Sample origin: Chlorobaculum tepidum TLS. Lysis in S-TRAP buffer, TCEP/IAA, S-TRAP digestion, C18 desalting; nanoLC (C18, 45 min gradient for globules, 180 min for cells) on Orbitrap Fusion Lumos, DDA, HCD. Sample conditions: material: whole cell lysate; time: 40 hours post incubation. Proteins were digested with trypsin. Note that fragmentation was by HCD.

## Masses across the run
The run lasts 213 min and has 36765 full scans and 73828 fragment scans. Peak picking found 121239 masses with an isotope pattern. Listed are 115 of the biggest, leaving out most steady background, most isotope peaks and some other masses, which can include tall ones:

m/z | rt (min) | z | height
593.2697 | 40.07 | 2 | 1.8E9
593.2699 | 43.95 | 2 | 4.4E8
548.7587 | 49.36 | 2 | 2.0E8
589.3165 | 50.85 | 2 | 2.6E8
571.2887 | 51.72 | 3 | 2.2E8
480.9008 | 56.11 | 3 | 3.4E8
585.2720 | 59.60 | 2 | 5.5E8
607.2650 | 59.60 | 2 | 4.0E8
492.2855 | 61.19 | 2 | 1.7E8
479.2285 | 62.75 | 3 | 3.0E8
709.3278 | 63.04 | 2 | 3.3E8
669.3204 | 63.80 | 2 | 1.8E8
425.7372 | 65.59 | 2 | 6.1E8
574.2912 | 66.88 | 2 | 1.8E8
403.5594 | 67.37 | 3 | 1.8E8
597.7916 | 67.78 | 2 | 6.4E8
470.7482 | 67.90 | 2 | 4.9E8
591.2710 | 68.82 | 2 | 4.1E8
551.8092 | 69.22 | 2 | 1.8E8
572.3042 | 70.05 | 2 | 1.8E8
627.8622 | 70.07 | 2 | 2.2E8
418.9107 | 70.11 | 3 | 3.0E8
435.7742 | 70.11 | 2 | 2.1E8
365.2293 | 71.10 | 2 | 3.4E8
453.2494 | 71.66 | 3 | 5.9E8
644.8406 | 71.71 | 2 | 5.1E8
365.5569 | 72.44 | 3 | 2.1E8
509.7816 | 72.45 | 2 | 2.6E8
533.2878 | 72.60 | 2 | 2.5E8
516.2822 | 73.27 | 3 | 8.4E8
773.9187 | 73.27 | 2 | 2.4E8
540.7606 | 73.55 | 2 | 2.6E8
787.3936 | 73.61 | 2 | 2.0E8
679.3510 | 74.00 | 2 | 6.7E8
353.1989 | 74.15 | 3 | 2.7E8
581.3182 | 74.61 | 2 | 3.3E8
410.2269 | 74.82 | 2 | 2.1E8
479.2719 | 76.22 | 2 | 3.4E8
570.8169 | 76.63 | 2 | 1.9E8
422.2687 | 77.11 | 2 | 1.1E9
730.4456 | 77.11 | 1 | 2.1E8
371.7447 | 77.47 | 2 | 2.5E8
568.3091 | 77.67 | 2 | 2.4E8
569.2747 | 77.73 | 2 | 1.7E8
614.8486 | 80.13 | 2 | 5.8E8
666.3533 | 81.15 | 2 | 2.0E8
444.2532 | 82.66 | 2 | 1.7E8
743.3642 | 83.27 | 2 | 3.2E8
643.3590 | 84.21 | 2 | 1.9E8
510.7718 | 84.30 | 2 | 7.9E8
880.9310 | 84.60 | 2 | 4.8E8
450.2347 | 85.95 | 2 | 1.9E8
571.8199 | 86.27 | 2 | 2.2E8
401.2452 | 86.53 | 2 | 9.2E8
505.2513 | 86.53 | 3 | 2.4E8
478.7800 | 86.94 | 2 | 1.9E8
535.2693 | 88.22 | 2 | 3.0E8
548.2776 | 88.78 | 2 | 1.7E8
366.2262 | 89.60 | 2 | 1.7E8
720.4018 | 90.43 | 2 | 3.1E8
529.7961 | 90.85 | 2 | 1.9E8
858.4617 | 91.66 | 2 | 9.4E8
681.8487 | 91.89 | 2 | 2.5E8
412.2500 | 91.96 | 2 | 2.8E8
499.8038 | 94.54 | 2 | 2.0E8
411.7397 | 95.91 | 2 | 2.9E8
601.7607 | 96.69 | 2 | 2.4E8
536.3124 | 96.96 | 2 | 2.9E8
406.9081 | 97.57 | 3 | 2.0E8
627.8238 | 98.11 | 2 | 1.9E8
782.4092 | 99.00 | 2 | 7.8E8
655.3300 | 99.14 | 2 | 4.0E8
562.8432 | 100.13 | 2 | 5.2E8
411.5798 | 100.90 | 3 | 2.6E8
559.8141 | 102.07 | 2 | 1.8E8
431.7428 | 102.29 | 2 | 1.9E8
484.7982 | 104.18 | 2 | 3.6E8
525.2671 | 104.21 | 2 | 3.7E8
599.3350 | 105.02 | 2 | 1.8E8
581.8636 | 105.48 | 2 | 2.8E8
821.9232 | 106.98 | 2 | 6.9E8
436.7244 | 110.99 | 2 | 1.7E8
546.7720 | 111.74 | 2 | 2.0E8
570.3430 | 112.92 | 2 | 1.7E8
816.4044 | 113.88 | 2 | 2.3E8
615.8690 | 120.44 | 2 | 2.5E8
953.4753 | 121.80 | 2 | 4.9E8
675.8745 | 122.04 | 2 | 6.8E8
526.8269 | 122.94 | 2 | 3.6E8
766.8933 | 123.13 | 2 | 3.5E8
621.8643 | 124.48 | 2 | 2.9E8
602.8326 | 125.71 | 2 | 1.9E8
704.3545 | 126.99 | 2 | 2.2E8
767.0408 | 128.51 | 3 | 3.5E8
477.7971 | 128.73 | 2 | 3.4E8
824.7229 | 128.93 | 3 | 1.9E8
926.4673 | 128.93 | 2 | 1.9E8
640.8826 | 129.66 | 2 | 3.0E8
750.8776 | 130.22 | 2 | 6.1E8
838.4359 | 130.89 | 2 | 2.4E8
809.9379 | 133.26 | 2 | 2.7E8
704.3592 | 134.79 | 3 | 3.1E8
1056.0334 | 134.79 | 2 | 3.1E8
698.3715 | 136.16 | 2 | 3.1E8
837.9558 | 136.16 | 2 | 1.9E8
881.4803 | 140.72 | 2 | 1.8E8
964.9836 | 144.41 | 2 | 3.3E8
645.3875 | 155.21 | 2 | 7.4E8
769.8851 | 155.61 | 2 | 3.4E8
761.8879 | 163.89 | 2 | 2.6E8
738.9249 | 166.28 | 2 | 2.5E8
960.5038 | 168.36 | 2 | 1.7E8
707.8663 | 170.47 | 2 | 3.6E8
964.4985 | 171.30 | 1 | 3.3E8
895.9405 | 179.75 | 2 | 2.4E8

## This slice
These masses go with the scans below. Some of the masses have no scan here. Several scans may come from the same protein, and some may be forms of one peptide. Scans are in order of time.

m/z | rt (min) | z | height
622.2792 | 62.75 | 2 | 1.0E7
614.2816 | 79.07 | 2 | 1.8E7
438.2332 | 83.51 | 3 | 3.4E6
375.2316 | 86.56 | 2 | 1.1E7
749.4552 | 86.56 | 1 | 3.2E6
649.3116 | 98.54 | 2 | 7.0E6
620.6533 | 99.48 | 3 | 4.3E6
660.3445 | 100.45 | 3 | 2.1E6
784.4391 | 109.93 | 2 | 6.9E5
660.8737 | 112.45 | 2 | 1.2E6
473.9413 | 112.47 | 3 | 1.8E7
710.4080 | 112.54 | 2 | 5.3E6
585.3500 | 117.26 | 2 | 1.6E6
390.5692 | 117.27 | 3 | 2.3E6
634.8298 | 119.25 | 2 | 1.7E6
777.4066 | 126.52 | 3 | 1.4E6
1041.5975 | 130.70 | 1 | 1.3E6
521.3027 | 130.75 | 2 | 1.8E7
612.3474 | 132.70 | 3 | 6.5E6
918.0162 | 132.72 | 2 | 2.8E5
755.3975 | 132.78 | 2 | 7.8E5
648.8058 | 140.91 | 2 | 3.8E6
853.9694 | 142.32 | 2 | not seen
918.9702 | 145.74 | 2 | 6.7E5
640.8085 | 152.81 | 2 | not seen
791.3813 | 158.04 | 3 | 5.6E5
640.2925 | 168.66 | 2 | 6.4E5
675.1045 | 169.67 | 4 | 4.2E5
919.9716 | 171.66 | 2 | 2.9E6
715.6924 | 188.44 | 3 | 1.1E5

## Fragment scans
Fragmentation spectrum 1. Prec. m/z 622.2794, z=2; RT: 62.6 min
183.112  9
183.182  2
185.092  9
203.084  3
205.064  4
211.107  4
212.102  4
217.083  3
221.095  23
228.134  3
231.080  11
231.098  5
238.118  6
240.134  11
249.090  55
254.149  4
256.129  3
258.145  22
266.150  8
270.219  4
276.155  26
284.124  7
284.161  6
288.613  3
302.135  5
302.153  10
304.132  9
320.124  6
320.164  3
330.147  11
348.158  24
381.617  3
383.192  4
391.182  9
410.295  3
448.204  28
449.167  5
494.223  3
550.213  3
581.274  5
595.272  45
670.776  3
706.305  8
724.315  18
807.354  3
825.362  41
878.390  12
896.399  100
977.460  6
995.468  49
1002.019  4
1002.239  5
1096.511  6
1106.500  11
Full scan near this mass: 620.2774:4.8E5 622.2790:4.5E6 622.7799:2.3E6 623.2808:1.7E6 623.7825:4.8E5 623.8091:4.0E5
Labelled peaks: 276.155 y2, 391.182 y3, 448.204 y4, 595.272 y5, 724.315 y6, 825.362 y7, 896.399 y8, 995.468 y9, 1096.511 y10, 249.090 b2, 348.158 b3, 258.145 y2-H2O, 706.305 y6-H2O, 807.354 y7-H2O, 878.390 y8-H2O, 977.460 y9-H2O, 185.092 b2-CH4SO, 231.080 b2-H2O, 284.161 b3-CH4SO, 330.147 b3-H2O, 221.095 a2, 320.164 a3, 231.098 internal TE, 284.124 internal ATE-H2O, 302.135 internal ATE, 320.124 internal FGD, 449.167 internal EFGD
Proposed sequence: M[Oxidation]TVATEFGDEK
Match probability: 99%
Lower-ranked matches: none close
Protein: Sulfide dehydrogenase, flavoprotein subunit (fccB-1, Q8KDN1)

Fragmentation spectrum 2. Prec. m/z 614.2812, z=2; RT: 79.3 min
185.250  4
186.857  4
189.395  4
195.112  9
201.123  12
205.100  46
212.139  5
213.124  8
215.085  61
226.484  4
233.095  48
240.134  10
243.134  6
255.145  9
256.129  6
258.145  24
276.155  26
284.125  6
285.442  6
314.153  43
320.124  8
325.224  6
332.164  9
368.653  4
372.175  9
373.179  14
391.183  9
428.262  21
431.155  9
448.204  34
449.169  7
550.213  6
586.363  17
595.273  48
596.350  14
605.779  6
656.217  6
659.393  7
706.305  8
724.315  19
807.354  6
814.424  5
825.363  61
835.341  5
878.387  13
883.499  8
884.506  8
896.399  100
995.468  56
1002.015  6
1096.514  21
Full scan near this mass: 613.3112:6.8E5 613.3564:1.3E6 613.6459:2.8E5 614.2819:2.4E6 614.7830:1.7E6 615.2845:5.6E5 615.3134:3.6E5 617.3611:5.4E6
Against scan 1, this peptide measures about 16.00 Da lighter. The peaks in common include that scan's y3, y4, y5, y6, y7, y8, y9 and y10. Moved by the same mass: scan 1's b2 to 233.095, b3 to 332.164.
Labelled peaks: 276.155 y2, 391.183 y3, 448.204 y4, 595.273 y5, 724.315 y6, 825.363 y7, 896.399 y8, 995.468 y9, 1096.514 y10, 233.095 b2, 332.164 b3, 258.145 y2-H2O, 706.305 y6-H2O, 807.354 y7-H2O, 878.387 y8-H2O, 215.085 b2-H2O, 314.153 b3-H2O, 205.100 a2, 201.123 internal TV, 320.124 internal FGD, 449.169 internal EFGD
Proposed sequence: MTVATEFGDEK
Match probability: 99%
Lower-ranked matches: none close
Protein: Sulfide dehydrogenase, flavoprotein subunit (fccB-1, Q8KDN1)

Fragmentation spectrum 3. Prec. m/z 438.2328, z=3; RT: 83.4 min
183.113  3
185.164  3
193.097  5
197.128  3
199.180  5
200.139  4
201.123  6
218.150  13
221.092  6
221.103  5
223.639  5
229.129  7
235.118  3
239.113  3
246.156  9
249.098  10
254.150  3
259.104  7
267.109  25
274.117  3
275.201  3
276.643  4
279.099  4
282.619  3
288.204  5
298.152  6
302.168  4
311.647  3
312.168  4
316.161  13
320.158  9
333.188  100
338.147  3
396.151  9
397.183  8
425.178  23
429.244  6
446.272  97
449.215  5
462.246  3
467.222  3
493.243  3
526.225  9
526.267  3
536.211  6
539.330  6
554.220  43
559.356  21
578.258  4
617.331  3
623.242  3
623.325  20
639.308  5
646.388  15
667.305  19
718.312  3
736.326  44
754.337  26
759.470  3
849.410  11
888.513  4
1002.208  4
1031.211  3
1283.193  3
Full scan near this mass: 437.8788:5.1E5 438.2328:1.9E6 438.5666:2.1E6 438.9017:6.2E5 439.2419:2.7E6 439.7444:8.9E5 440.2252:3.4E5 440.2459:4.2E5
Labelled peaks: 246.156 y2, 333.188 y3, 446.272 y4, 223.639 y4^2+, 559.356 y5, 646.388 y6, 759.470 y7, 888.513 y8, 425.178 b4, 554.220 b5, 667.305 b6, 754.337 b7, 229.129 y2-NH3, 316.161 y3-NH3, 429.244 y4-NH3, 536.211 b5-H2O, 736.326 b7-H2O, 849.410 b8-H2O, 397.183 a4, 526.225 a5, 639.308 a6, 183.113 internal IS-H2O, 201.123 internal IS, 239.113 internal EH-CO, 249.098 internal EH-H2O, 267.109 internal EH, 338.147 internal AEH, 396.151 internal EHE, 467.222 internal HEIS
Proposed sequence: SAEHEISIISAR
Match probability: 99%
Lower-ranked matches: none close
Protein: D-alanine--D-alanine ligase (ddl, Q8KCR8)

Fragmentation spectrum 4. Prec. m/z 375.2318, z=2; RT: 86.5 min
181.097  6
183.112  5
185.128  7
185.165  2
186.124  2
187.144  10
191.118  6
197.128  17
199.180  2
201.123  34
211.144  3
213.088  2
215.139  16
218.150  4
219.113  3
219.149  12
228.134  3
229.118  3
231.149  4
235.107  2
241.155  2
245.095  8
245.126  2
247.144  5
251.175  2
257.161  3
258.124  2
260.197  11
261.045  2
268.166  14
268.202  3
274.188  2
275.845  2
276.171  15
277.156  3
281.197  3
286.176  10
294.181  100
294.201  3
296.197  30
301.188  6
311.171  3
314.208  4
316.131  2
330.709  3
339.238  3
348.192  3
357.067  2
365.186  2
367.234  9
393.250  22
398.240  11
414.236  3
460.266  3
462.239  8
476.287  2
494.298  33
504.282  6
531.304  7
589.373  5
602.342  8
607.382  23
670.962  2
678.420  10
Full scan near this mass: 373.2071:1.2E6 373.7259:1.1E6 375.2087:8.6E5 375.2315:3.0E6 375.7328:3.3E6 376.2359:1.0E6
Labelled peaks: 294.181 y2, 393.250 y3, 494.298 y4, 607.382 y5, 678.420 y6, 276.171 y2-H2O, 277.156 y2-NH3, 476.287 y4-H2O, 589.373 y5-H2O, 330.709 y6-H2O^2+, 268.166 internal ALT-H2O, 286.176 internal ALT, 296.197 internal LTV-H2O, 314.208 internal LTV, 348.192 internal TVF
Proposed sequence: AALTVFK
Match probability: 99%
Lower-ranked matches: none close
Protein: D-alanine--D-alanine ligase (ddl, Q8KCR8)

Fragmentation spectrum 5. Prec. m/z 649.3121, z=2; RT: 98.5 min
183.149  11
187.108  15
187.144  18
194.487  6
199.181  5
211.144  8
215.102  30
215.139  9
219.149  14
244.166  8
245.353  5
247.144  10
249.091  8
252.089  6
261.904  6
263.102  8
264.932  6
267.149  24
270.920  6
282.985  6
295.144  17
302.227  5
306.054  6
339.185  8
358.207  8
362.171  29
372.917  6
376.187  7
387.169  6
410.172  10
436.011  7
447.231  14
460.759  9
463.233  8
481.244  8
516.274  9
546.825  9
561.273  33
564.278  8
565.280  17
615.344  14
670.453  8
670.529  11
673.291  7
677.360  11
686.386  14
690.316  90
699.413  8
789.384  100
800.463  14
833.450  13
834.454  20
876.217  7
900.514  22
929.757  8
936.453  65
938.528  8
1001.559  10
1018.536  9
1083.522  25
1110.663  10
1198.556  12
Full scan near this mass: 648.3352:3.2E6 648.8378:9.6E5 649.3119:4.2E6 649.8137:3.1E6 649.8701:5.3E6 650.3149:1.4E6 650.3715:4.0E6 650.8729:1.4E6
Labelled peaks: 447.231 y4, 561.273 y5, 690.316 y6, 789.384 y7, 936.453 y8, 1083.522 y9, 1198.556 y10, 215.102 b2, 362.171 b3, 673.291 y6-NH3, 187.108 a2, 219.149 internal FV-CO, 247.144 internal FV, 263.102 internal DF, 267.149 internal FF-CO, 295.144 internal FF, 376.187 internal FVE, 410.172 internal DFF
Proposed sequence: VDFFVENGTNR
Match probability: 99%
Lower-ranked matches: none close
Protein: D-alanine--D-alanine ligase (ddl, Q8KCR8)

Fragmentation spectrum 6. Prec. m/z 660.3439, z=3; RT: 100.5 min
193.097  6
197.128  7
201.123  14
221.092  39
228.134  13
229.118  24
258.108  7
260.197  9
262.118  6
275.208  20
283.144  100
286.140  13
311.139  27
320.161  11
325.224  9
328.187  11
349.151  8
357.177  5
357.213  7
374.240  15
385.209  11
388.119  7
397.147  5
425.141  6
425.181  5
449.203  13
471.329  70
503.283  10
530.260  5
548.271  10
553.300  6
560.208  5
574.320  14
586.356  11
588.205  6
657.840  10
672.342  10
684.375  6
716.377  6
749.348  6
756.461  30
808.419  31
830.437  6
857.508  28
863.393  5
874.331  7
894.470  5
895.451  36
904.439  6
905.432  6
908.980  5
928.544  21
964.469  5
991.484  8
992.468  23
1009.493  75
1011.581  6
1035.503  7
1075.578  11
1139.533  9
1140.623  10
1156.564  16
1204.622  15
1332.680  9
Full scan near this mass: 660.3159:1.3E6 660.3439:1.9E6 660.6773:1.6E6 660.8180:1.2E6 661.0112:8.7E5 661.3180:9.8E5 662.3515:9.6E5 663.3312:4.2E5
Labelled peaks: 275.208 y2, 471.329 y4, 586.356 y5, 756.461 y7, 857.508 y8, 928.544 y9, 1075.578 y10, 1204.622 y11, 1332.680 y12, 716.377 y13^2+, 830.437 y15^2+, 221.092 b2, 320.161 b3, 449.203 b4, 548.271 b5, 904.439 b8, 1011.581 y10-CH4SO, 1140.623 y11-CH4SO, 657.840 y12-H2O^2+, 684.375 y13-CH4SO^2+, 530.260 b5-H2O, 193.097 a2, 286.140 internal GVE, 325.224 internal PVK, 328.187 internal VEV, 357.177 internal VQE, 385.209 internal GVEV
Proposed sequence: YGVEVVQEM[Oxidation]ATGIDPVKK
Match probability: 99%
Lower-ranked matches: none close
Protein: Sulfide dehydrogenase, flavoprotein subunit (fccB-1, Q8KDN1)
Further peaks fit a co-eluting peptide: YFNSFSAENLK, charge 2, m/z 660.32; its peaks: 260.197 y2, 311.139 b2, 374.240 y3, 425.181 b3, 503.283 y4, 574.320 y5, 808.419 y7, 895.451 y8, 1009.493 y9, 1156.564 y10

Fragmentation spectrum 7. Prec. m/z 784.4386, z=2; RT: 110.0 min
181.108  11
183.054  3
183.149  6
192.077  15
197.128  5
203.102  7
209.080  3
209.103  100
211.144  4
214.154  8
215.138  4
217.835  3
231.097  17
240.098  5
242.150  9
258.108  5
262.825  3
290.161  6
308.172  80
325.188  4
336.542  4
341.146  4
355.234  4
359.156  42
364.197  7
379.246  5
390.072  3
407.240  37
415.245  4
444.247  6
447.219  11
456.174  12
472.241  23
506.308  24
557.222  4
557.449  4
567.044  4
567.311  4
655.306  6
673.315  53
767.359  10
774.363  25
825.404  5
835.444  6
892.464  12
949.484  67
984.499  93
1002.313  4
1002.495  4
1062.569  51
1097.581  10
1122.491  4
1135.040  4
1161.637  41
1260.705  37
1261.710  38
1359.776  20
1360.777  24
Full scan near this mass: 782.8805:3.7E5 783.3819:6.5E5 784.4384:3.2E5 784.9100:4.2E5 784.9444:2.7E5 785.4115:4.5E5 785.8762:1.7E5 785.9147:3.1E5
Labelled peaks: 835.444 y9, 892.464 y10, 949.484 y11, 1062.569 y12, 1161.637 y13, 1260.705 y14, 1359.776 y15, 209.103 b2, 308.172 b3, 407.240 b4, 506.308 b5, 290.161 b3-H2O, 181.108 a2, 379.246 a4, 1261.710 y14 isotope, 1360.777 y15 isotope
Proposed sequence: AHVVVIGGGFGGATVAR
Match probability: 90%
Lower-ranked matches: none close
Protein: Sulfide dehydrogenase, flavoprotein subunit (fccB-1, Q8KDN1)
Further peaks fit a co-eluting peptide: TEQLLPITPEGGDAK, charge 2, m/z 784.91; its peaks: 231.097 b2, 359.156 b3, 447.219 y5, 472.241 b4, 673.315 y7, 774.363 y8, 984.499 y10, 1097.581 y11

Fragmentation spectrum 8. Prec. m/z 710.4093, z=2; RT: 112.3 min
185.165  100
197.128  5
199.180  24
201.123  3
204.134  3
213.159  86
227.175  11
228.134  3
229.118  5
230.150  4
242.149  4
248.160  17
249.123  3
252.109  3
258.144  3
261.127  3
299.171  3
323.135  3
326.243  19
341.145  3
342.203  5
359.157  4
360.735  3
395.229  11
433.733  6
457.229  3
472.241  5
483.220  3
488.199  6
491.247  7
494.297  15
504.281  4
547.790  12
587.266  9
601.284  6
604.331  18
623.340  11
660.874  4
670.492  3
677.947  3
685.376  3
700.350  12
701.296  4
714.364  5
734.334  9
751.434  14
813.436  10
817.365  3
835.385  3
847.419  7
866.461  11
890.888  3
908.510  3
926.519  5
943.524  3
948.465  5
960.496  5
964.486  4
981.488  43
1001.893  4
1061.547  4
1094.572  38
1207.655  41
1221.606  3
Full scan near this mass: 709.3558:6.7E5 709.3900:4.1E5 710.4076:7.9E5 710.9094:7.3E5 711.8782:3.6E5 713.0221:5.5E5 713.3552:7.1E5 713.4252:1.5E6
Labelled peaks: 248.160 y2, 395.229 y3, 494.297 y4, 623.340 y5, 751.434 y6, 866.461 y7, 433.733 y7^2+, 981.488 y8, 491.247 y8^2+, 1094.572 y9, 547.790 y9^2+, 1207.655 y10, 604.331 y10^2+, 660.874 y11^2+, 213.159 b2, 326.243 b3, 926.519 b8, 230.150 y2-H2O, 908.510 b8-H2O, 185.165 a2, 199.180 internal II-CO, 201.123 internal LD-CO, 227.175 internal II, 229.118 internal LD, 249.123 internal FT, 258.144 internal KE, 342.203 internal ILD, 359.157 internal DDK, 457.229 internal ILDD, 472.241 internal LDDK, 488.199 internal DDKE, 504.281 internal KEVF
Proposed sequence: VIILDDKEVFTK
Match probability: 99%
Lower-ranked matches: none close
Protein: Sulfide dehydrogenase, flavoprotein subunit (fccB-1, Q8KDN1)

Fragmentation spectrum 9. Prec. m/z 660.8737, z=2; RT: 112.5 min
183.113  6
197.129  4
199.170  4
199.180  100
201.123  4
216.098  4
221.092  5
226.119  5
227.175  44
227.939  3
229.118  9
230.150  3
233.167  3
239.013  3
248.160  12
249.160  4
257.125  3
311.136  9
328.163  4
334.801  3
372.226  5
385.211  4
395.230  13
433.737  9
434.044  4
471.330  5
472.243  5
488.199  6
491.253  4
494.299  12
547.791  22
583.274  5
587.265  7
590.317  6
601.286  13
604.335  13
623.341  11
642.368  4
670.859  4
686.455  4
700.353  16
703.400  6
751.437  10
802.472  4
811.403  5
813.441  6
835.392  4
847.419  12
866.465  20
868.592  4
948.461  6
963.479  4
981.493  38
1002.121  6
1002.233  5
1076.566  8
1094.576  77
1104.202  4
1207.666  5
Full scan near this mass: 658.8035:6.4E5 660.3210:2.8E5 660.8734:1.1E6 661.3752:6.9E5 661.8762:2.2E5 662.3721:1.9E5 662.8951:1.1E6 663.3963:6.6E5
Relative to scan 8, the neutral mass is about 99.07 Da lighter. Shared peaks include that scan's y7, y7^2+, y8, y8^2+, y9, y9^2+, y10 and y10^2+. Shifted by that mass: that scan's b3 to 227.175 (b2 here).
Labelled peaks: 248.160 y2, 395.230 y3, 494.299 y4, 623.341 y5, 751.437 y6, 866.465 y7, 433.737 y7^2+, 981.493 y8, 491.253 y8^2+, 1094.576 y9, 547.791 y9^2+, 1207.666 y10, 604.335 y10^2+, 227.175 b2, 230.150 y2-H2O, 963.479 y8-H2O, 1076.566 y9-H2O, 199.180 a2, 201.123 internal LD-CO, 229.118 internal LD, 472.243 internal LDDK, 488.199 internal DDKE
Proposed sequence: IILDDKEVFTK
Match probability: 99%
Lower-ranked matches: none close
Protein: Sulfide dehydrogenase, flavoprotein subunit (fccB-1, Q8KDN1)

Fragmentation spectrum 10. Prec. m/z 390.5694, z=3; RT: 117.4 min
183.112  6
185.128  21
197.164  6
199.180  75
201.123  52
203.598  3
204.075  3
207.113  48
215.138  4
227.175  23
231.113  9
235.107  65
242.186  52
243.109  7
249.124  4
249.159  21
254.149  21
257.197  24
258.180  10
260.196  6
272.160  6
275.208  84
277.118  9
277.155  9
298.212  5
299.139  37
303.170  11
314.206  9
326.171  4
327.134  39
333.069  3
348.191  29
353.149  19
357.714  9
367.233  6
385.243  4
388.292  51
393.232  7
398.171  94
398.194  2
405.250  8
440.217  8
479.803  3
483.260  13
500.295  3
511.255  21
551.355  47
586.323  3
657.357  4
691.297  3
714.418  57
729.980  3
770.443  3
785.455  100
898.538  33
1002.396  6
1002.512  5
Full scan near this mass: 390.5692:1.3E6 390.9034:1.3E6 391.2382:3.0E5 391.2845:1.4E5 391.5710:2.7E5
Labelled peaks: 275.208 y2, 388.292 y3, 551.355 y4, 714.418 y5, 357.714 y5^2+, 785.455 y6, 393.232 y6^2+, 898.538 y7, 272.160 b3, 385.243 b4, 257.197 y2-H2O, 258.180 y2-NH3, 254.149 b3-H2O, 367.233 b4-H2O, 298.212 internal LIA, 314.206 internal SLI, 348.191 internal IAY, 398.171 internal AYY, 405.250 internal YLK, 440.217 internal YYL, 511.255 internal IAYY
Proposed sequence: ASLIAYYLKK
Match probability: 98%
Lower-ranked matches: none close
Protein: Sulfide dehydrogenase, flavoprotein subunit (fccB-1, Q8KDN1)

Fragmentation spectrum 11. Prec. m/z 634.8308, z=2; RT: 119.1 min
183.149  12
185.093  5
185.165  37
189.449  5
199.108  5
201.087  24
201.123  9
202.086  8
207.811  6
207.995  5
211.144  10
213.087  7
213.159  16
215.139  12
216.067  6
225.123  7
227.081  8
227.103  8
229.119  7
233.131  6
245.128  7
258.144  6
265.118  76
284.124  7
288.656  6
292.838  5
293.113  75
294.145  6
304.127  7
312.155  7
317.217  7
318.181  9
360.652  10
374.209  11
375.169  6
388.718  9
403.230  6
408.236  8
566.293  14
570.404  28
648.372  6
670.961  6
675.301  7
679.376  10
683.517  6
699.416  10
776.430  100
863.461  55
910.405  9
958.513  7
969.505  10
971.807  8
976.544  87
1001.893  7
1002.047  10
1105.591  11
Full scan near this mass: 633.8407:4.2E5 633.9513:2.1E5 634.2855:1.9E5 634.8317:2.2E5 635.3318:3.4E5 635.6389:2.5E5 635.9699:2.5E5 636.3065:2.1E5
Labelled peaks: 403.230 y3, 566.293 y4, 679.376 y5, 776.430 y6, 388.718 y6^2+, 863.461 y7, 976.544 y8, 1105.591 y9, 293.113 b2, 265.118 a2, 183.149 internal PL-CO, 185.093 internal SP, 201.123 internal LS, 211.144 internal PL, 229.119 internal ID, 374.209 internal PLY
Proposed sequence: YELSPLYIDR
Match probability: 99%
Lower-ranked matches: none close
Protein: D-alanine--D-alanine ligase (ddl, Q8KCR8)

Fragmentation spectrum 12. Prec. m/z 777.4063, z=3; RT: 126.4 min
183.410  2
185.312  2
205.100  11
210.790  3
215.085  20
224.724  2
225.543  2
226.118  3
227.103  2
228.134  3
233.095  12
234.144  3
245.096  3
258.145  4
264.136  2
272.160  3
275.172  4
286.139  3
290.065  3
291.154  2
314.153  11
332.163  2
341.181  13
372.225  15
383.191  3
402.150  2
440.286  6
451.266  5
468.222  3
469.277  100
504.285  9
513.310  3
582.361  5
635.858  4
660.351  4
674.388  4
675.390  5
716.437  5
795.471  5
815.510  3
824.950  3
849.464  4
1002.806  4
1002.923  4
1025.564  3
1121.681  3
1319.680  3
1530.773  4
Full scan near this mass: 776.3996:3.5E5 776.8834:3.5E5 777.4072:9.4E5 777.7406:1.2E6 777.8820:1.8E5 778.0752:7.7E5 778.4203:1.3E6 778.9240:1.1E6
Labelled peaks: 275.172 y2, 372.225 y3, 469.277 y4, 582.361 y5, 795.471 y7, 849.464 y16^2+, 233.095 b2, 332.163 b3, 258.145 y2-NH3, 451.266 y4-H2O, 215.085 b2-H2O, 314.153 b3-H2O, 205.100 a2, 226.118 internal PQ, 228.134 internal IN, 272.160 internal TVA, 440.286 internal INVI
Proposed sequence: MTVATEFGDEKGGVINVIPPQK
Match probability: 90%
Lower-ranked matches: none close
Protein: Sulfide dehydrogenase, flavoprotein subunit (fccB-1, Q8KDN1)

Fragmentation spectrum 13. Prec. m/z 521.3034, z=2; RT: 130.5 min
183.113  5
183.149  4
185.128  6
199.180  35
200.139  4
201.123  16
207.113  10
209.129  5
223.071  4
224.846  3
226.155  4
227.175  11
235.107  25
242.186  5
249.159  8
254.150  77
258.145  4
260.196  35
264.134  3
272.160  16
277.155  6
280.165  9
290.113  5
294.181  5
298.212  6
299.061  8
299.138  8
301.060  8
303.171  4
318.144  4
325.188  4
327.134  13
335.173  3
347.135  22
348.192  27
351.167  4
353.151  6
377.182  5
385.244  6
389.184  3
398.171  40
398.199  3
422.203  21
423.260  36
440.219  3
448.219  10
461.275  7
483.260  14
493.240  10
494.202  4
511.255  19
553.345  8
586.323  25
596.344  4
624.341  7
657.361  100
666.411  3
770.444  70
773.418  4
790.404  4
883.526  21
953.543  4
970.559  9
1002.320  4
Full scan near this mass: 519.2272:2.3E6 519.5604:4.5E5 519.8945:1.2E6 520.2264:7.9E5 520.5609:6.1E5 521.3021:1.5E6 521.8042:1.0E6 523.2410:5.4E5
Relative to scan 10, the neutral mass is about 128.09 Da lighter. Recurring here: scan 10's b3 and b4. Shifted by that mass: that scan's y3 to 260.196 (y2 here), y4 to 423.260 (y3 here), y5 to 586.323 (y4 here), y6 to 657.361 (y5 here), y7 to 770.444 (y6 here).
Labelled peaks: 260.196 y2, 423.260 y3, 586.323 y4, 657.361 y5, 770.444 y6, 883.526 y7, 970.559 y8, 272.160 b3, 385.244 b4, 242.186 y2-H2O, 254.150 b3-H2O, 183.113 internal SL-H2O, 185.128 internal IA, 199.180 internal LI-CO, 201.123 internal SL, 207.113 internal AY-CO, 227.175 internal LI, 235.107 internal AY, 249.159 internal YL-CO, 277.155 internal YL, 298.212 internal LIA, 299.138 internal YY-CO, 327.134 internal YY, 348.192 internal IAY, 398.171 internal AYY, 440.219 internal YYL, 461.275 internal LIAY, 511.255 internal IAYY
Proposed sequence: ASLIAYYLK
Match probability: 99%
Lower-ranked matches: none close
Protein: Sulfide dehydrogenase, flavoprotein subunit (fccB-1, Q8KDN1)

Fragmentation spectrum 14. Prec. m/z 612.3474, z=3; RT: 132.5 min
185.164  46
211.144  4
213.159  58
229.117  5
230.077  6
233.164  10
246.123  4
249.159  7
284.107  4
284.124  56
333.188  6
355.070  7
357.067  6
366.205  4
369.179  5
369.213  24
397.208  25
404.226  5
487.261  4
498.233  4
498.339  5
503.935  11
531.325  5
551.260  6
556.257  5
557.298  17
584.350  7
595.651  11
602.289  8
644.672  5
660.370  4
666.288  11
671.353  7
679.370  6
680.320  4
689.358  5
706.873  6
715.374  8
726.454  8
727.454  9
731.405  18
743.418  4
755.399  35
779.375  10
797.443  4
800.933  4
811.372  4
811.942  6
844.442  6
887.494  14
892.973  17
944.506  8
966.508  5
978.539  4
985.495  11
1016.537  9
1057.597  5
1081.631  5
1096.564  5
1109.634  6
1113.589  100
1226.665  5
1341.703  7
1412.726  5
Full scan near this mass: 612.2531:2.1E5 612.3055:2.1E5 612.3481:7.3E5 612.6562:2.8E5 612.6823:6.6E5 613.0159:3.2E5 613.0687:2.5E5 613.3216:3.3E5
Labelled peaks: 531.325 y4, 660.370 y5, 731.405 y6, 366.205 y6^2+, 887.494 y8, 1016.537 y9, 1113.589 y10, 557.298 y10^2+, 1226.665 y11, 1341.703 y12, 671.353 y12^2+, 1412.726 y13, 706.873 y13^2+, 755.399 y14^2+, 503.935 y14^3+, 811.942 y15^2+, 213.159 b2, 1096.564 y10-NH3, 185.164 a2, 211.144 internal IP, 229.117 internal DL, 284.124 internal PAD, 397.208 internal IPAD
Proposed sequence: IVIPADLPEGVAEEVRK
Match probability: 99%
Lower-ranked matches: none close
Protein: D-alanine--D-alanine ligase (ddl, Q8KCR8)
Further peaks fit a co-eluting peptide: FLKPLDTEIIDM[Oxidation]AASR, charge 3, m/z 612.66; its peaks: 333.188 y3, 404.226 y4, 551.260 y5, 666.288 y6, 779.375 y7, 944.506 b8, 1057.597 b9

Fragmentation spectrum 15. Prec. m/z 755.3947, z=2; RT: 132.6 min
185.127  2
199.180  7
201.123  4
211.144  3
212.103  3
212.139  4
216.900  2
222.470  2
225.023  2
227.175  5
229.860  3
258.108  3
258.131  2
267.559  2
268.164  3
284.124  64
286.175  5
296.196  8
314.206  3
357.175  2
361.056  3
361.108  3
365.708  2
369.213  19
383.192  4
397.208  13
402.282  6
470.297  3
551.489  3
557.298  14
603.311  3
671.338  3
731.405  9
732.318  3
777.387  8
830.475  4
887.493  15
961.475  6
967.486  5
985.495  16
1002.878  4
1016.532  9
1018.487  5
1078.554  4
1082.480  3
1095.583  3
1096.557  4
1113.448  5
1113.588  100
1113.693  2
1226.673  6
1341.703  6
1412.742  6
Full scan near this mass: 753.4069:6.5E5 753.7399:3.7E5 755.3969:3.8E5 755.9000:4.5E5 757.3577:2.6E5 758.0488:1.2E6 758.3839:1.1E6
Against scan 14, the neutral mass is about 325.25 Da lighter. The peaks in common include scan 14's y6, y8, y9, y10, y10^2+, y11, y12 and y13.
Labelled peaks: 402.282 y3, 731.405 y6, 830.475 y7, 887.493 y8, 1016.532 y9, 1113.588 y10, 557.298 y10^2+, 1226.673 y11, 1341.703 y12, 1412.742 y13, 284.124 b3, 397.208 b4, 1095.583 y10-H2O, 1096.557 y10-NH3, 369.213 a4, 211.144 internal LP, 357.175 internal EGVA, 383.192 internal PEGV
Proposed sequence: PADLPEGVAEEVRK
Match probability: 90%
Lower-ranked matches: none close
Protein: D-alanine--D-alanine ligase (ddl, Q8KCR8)

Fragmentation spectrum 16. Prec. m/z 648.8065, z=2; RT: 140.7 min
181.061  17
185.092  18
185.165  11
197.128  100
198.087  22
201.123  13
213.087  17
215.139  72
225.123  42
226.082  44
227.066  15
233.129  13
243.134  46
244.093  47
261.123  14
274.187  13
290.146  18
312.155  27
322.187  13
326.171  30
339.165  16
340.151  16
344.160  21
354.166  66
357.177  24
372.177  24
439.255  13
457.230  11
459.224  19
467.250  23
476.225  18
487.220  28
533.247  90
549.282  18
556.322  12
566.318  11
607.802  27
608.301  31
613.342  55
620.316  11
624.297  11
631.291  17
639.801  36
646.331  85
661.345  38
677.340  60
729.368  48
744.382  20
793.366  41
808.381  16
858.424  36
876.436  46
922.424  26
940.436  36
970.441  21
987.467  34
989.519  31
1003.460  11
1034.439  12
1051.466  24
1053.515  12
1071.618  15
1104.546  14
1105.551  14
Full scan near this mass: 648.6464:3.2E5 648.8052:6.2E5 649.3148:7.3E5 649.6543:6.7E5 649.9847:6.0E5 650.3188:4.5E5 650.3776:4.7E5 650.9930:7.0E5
Labelled peaks: 290.146 y2, 476.225 y3, 533.247 y4, 646.331 y5, 793.366 y6, 940.436 y7, 1053.515 y8, 244.093 b2, 357.177 b3, 729.368 y6-CH4SO, 876.436 y7-CH4SO, 922.424 y7-H2O, 989.519 y8-CH4SO, 1104.546 y9-CH4SO, 226.082 b2-H2O, 227.066 b2-NH3, 339.165 b3-H2O, 340.151 b3-NH3, 487.220 b4-NH3, 639.801 prec-H2O^2+, 1105.551 y9-CH4SO isotope
Proposed sequence: QDLFM[Oxidation]LGWDR
Match probability: 99%
Lower-ranked matches: none close
Protein: Sulfide dehydrogenase, flavoprotein subunit (fccB-1, Q8KDN1)

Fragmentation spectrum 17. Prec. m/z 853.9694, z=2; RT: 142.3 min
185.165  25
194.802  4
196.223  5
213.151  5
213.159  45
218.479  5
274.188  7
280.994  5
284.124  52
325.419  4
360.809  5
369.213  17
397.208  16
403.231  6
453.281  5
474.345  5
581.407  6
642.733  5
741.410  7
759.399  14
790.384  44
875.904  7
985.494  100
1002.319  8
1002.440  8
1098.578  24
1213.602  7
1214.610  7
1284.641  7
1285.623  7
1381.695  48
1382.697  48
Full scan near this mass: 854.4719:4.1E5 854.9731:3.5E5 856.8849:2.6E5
Against scan 14, this peptide measures about 128.10 Da lighter. Recurring here: scan 14's b2. Shifted by that mass: scan 14's y4 to 403.231 (y3 here), y8 to 759.399 (y7 here), y10 to 985.494 (y9 here), y11 to 1098.578 (y10 here), y12 to 1213.602 (y11 here).
Labelled peaks: 274.188 y2, 403.231 y3, 759.399 y7, 985.494 y9, 1098.578 y10, 1213.602 y11, 1284.641 y12, 1381.695 y13, 213.159 b2, 185.165 a2, 284.124 internal PAD, 397.208 internal IPAD, 1214.610 y11 isotope, 1382.697 y13 isotope
Proposed sequence: IVIPADLPEGVAEEVR
Match probability: 99%
Lower-ranked matches: none close
Protein: D-alanine--D-alanine ligase (ddl, Q8KCR8)

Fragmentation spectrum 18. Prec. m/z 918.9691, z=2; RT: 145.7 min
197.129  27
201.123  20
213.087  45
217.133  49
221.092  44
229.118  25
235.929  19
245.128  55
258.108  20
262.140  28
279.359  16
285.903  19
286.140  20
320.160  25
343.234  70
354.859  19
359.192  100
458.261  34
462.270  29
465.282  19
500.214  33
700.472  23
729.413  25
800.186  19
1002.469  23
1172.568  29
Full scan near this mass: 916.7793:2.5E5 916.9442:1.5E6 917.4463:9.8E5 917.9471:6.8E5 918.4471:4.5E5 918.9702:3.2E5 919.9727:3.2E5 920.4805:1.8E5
Labelled peaks: 343.234 y3, 458.261 y4, 729.413 y7, 221.092 b2, 320.160 b3, 286.140 internal GVE
Proposed sequence: YGVEVVQEMATGIDPVK picked at isotope +2
Match probability: 90%
Lower-ranked matches: none close
Protein: Sulfide dehydrogenase, flavoprotein subunit (fccB-1, Q8KDN1)

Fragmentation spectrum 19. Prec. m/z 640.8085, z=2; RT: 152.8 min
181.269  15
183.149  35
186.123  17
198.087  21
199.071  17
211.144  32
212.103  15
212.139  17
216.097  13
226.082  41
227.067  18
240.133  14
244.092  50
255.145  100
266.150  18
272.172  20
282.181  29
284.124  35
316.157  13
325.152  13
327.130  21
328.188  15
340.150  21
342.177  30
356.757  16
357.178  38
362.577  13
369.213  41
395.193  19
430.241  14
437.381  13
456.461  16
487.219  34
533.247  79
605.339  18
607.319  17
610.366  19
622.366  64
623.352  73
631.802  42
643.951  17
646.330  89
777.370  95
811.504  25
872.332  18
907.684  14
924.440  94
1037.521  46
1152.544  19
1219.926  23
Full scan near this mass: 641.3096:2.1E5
Compared with scan 16, the neutral mass is about 16.00 Da lighter. Shared peaks include scan 16's b2, b3, y4 and y5. Moved by the same mass: that scan's y6 to 777.370, y7 to 924.440, y8 to 1037.521.
Labelled peaks: 533.247 y4, 646.330 y5, 777.370 y6, 924.440 y7, 1037.521 y8, 1152.544 y9, 244.092 b2, 357.178 b3, 226.082 b2-H2O, 227.067 b2-NH3, 340.150 b3-NH3, 487.219 b4-NH3, 216.097 a2, 631.802 prec-H2O^2+
Proposed sequence: QDLFMLGWDR
Match probability: 99%
Lower-ranked matches: none close
Protein: Sulfide dehydrogenase, flavoprotein subunit (fccB-1, Q8KDN1)

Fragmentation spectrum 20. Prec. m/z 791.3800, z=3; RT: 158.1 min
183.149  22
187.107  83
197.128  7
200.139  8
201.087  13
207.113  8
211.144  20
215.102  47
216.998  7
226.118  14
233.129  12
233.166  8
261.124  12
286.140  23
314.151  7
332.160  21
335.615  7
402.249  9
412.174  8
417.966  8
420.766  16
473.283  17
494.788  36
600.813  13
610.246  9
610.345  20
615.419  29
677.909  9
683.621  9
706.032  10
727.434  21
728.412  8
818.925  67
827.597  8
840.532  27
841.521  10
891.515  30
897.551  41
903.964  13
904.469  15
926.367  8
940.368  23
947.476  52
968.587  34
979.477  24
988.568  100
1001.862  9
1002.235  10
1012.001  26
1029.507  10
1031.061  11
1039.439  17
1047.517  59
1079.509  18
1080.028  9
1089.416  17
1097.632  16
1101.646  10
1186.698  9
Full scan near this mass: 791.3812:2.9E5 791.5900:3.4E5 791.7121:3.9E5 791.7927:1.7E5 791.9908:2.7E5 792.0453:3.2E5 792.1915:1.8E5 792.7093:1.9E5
Labelled peaks: none
Proposed sequence: no confident match

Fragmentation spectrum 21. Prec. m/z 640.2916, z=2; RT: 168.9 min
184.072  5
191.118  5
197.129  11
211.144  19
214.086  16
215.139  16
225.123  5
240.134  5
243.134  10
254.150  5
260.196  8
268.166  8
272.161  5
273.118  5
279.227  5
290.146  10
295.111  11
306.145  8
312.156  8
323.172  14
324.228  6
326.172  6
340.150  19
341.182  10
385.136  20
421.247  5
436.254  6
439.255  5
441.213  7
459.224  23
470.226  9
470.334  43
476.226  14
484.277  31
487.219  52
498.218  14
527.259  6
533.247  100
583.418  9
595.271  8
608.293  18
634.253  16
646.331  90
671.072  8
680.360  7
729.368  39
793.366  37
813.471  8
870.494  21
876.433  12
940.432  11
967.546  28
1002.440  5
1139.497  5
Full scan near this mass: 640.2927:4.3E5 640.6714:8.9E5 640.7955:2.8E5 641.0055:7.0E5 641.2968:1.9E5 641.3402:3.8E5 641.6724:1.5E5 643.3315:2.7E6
Against scan 16, the neutral mass is about 17.03 Da lighter. Recurring here: scan 16's y2, y3, y4, y5, y6 and y7. Shifted by that mass: that scan's b3 to 340.150.
Labelled peaks: 290.146 y2, 476.226 y3, 533.247 y4, 646.331 y5, 793.366 y6, 940.432 y7, 527.259 y8^2+, 340.150 b3, 487.219 b4, 634.253 b5, 273.118 y2-NH3, 729.368 y6-CH4SO, 876.433 y7-CH4SO, 312.156 a3, 459.224 a4, 608.293 prec-CH4SO^2+, 295.111 internal FM[Oxidation]
Proposed sequence: [Gln->pyro-Glu]-QDLFM[Oxidation]LGWDR
Match probability: 99%
Lower-ranked matches: none close
Protein: Sulfide dehydrogenase, flavoprotein subunit (fccB-1, Q8KDN1)

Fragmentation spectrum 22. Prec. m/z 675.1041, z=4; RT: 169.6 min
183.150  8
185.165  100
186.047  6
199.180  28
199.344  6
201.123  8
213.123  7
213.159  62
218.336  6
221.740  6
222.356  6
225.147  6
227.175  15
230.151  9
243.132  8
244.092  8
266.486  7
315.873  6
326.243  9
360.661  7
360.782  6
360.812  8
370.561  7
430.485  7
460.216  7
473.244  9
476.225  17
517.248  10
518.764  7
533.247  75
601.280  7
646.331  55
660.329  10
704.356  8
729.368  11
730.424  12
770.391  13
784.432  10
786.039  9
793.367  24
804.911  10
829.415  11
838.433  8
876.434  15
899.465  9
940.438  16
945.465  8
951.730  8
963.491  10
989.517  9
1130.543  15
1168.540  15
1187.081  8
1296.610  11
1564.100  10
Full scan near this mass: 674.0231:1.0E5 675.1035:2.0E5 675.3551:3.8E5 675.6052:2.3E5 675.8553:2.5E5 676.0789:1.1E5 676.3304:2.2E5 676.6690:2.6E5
Relative to scan 16, this peptide measures about 1400.79 Da heavier. The peaks in common include that scan's y3, y4, y5, y6 and y7.
Labelled peaks: 476.225 y3, 533.247 y4, 646.331 y5, 793.367 y6, 940.438 y7, 1168.540 y9, 1296.610 y10, 213.159 b2, 326.243 b3, 729.368 y6-CH4SO, 876.434 y7-CH4SO, 989.517 y8-CH4SO, 185.165 a2, 199.180 internal II-CO, 227.175 internal II, 230.151 internal TK, 244.092 internal QD
Proposed sequence: VIILDDKEVFTKQDLFM[Oxidation]LGWDR
Match probability: 90%
Lower-ranked matches: none close
Protein: Sulfide dehydrogenase, flavoprotein subunit (fccB-1, Q8KDN1)

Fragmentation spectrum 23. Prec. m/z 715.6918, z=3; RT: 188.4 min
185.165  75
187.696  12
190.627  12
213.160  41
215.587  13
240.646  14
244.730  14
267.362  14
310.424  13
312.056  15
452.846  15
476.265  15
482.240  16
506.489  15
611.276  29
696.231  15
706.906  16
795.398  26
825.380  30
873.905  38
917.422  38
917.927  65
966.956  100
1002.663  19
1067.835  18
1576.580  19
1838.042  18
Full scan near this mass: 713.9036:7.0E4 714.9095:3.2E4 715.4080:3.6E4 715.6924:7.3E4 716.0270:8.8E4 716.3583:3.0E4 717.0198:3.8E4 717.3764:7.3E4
Labelled peaks: 611.276 y5, 795.398 y7, 825.380 y14^2+, 873.905 y15^2+, 917.422 y16^2+, 966.956 y17^2+, 213.160 b2, 185.165 a2, 917.927 y16^2+ isotope
Proposed sequence: LVVSPGVDFIWDAIEGYSR + a sodium ion in place of a proton (+21.982 Da) (site open)
Match probability: 40%
Lower-ranked matches: none close
Protein: Sulfide dehydrogenase, flavoprotein subunit (fccB-1, Q8KDN1), if the peptide is right

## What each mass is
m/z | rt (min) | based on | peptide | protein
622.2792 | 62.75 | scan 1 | M[Oxidation]TVATEFGDEK | fccB-1
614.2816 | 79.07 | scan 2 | MTVATEFGDEK | fccB-1
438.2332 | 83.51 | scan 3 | SAEHEISIISAR | ddl
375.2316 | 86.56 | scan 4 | AALTVFK | ddl
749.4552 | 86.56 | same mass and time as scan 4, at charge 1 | AALTVFK | ddl
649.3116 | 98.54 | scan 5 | VDFFVENGTNR | ddl
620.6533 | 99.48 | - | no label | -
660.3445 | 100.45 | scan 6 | YGVEVVQEM[Oxidation]ATGIDPVKK | fccB-1
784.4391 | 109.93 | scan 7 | AHVVVIGGGFGGATVAR | fccB-1
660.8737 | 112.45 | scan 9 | IILDDKEVFTK | fccB-1
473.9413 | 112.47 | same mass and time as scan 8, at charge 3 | VIILDDKEVFTK | fccB-1
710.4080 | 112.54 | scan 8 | VIILDDKEVFTK | fccB-1
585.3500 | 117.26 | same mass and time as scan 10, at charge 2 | ASLIAYYLKK | fccB-1
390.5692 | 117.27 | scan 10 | ASLIAYYLKK | fccB-1
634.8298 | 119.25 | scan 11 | YELSPLYIDR | ddl
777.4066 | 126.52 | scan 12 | MTVATEFGDEKGGVINVIPPQK | fccB-1
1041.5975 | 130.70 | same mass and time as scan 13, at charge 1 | ASLIAYYLK | fccB-1
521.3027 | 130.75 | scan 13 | ASLIAYYLK | fccB-1
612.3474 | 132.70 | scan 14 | IVIPADLPEGVAEEVRK | ddl
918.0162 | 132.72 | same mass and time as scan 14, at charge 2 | IVIPADLPEGVAEEVRK | ddl
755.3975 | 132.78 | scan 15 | PADLPEGVAEEVRK | ddl
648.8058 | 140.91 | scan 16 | QDLFM[Oxidation]LGWDR | fccB-1
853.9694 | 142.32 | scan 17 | IVIPADLPEGVAEEVR | ddl
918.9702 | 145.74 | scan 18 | YGVEVVQEMATGIDPVK picked at isotope +2 | fccB-1
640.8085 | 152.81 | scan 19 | QDLFMLGWDR | fccB-1
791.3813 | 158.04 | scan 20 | no label | -
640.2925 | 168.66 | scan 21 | [Gln->pyro-Glu]-QDLFM[Oxidation]LGWDR | fccB-1
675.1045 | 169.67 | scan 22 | VIILDDKEVFTKQDLFM[Oxidation]LGWDR | fccB-1
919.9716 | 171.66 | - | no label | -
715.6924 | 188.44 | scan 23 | LVVSPGVDFIWDAIEGYSR + a sodium ion in place of a proton (+21.982 Da) (site open) (only a guess) | fccB-1, if the peptide is right

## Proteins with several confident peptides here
- Scans 1, 2, 6, 7, 8, 9, 10, 12, 13, 16, 18, 19, 21 and 22: 11 peptides of Sulfide dehydrogenase, flavoprotein subunit (fccB-1, Q8KDN1). These scans cover residues 37-53, 103-120, 205-214, 221-242 and 267-288 of its 430 residues. Scan 23 may belong here too.
- Scans 3, 4, 5, 11, 14, 15 and 17: 7 peptides of D-alanine--D-alanine ligase (ddl, Q8KCR8). These scans cover residues 14-25, 36-45, 271-294 and 304-314 of its 364 residues.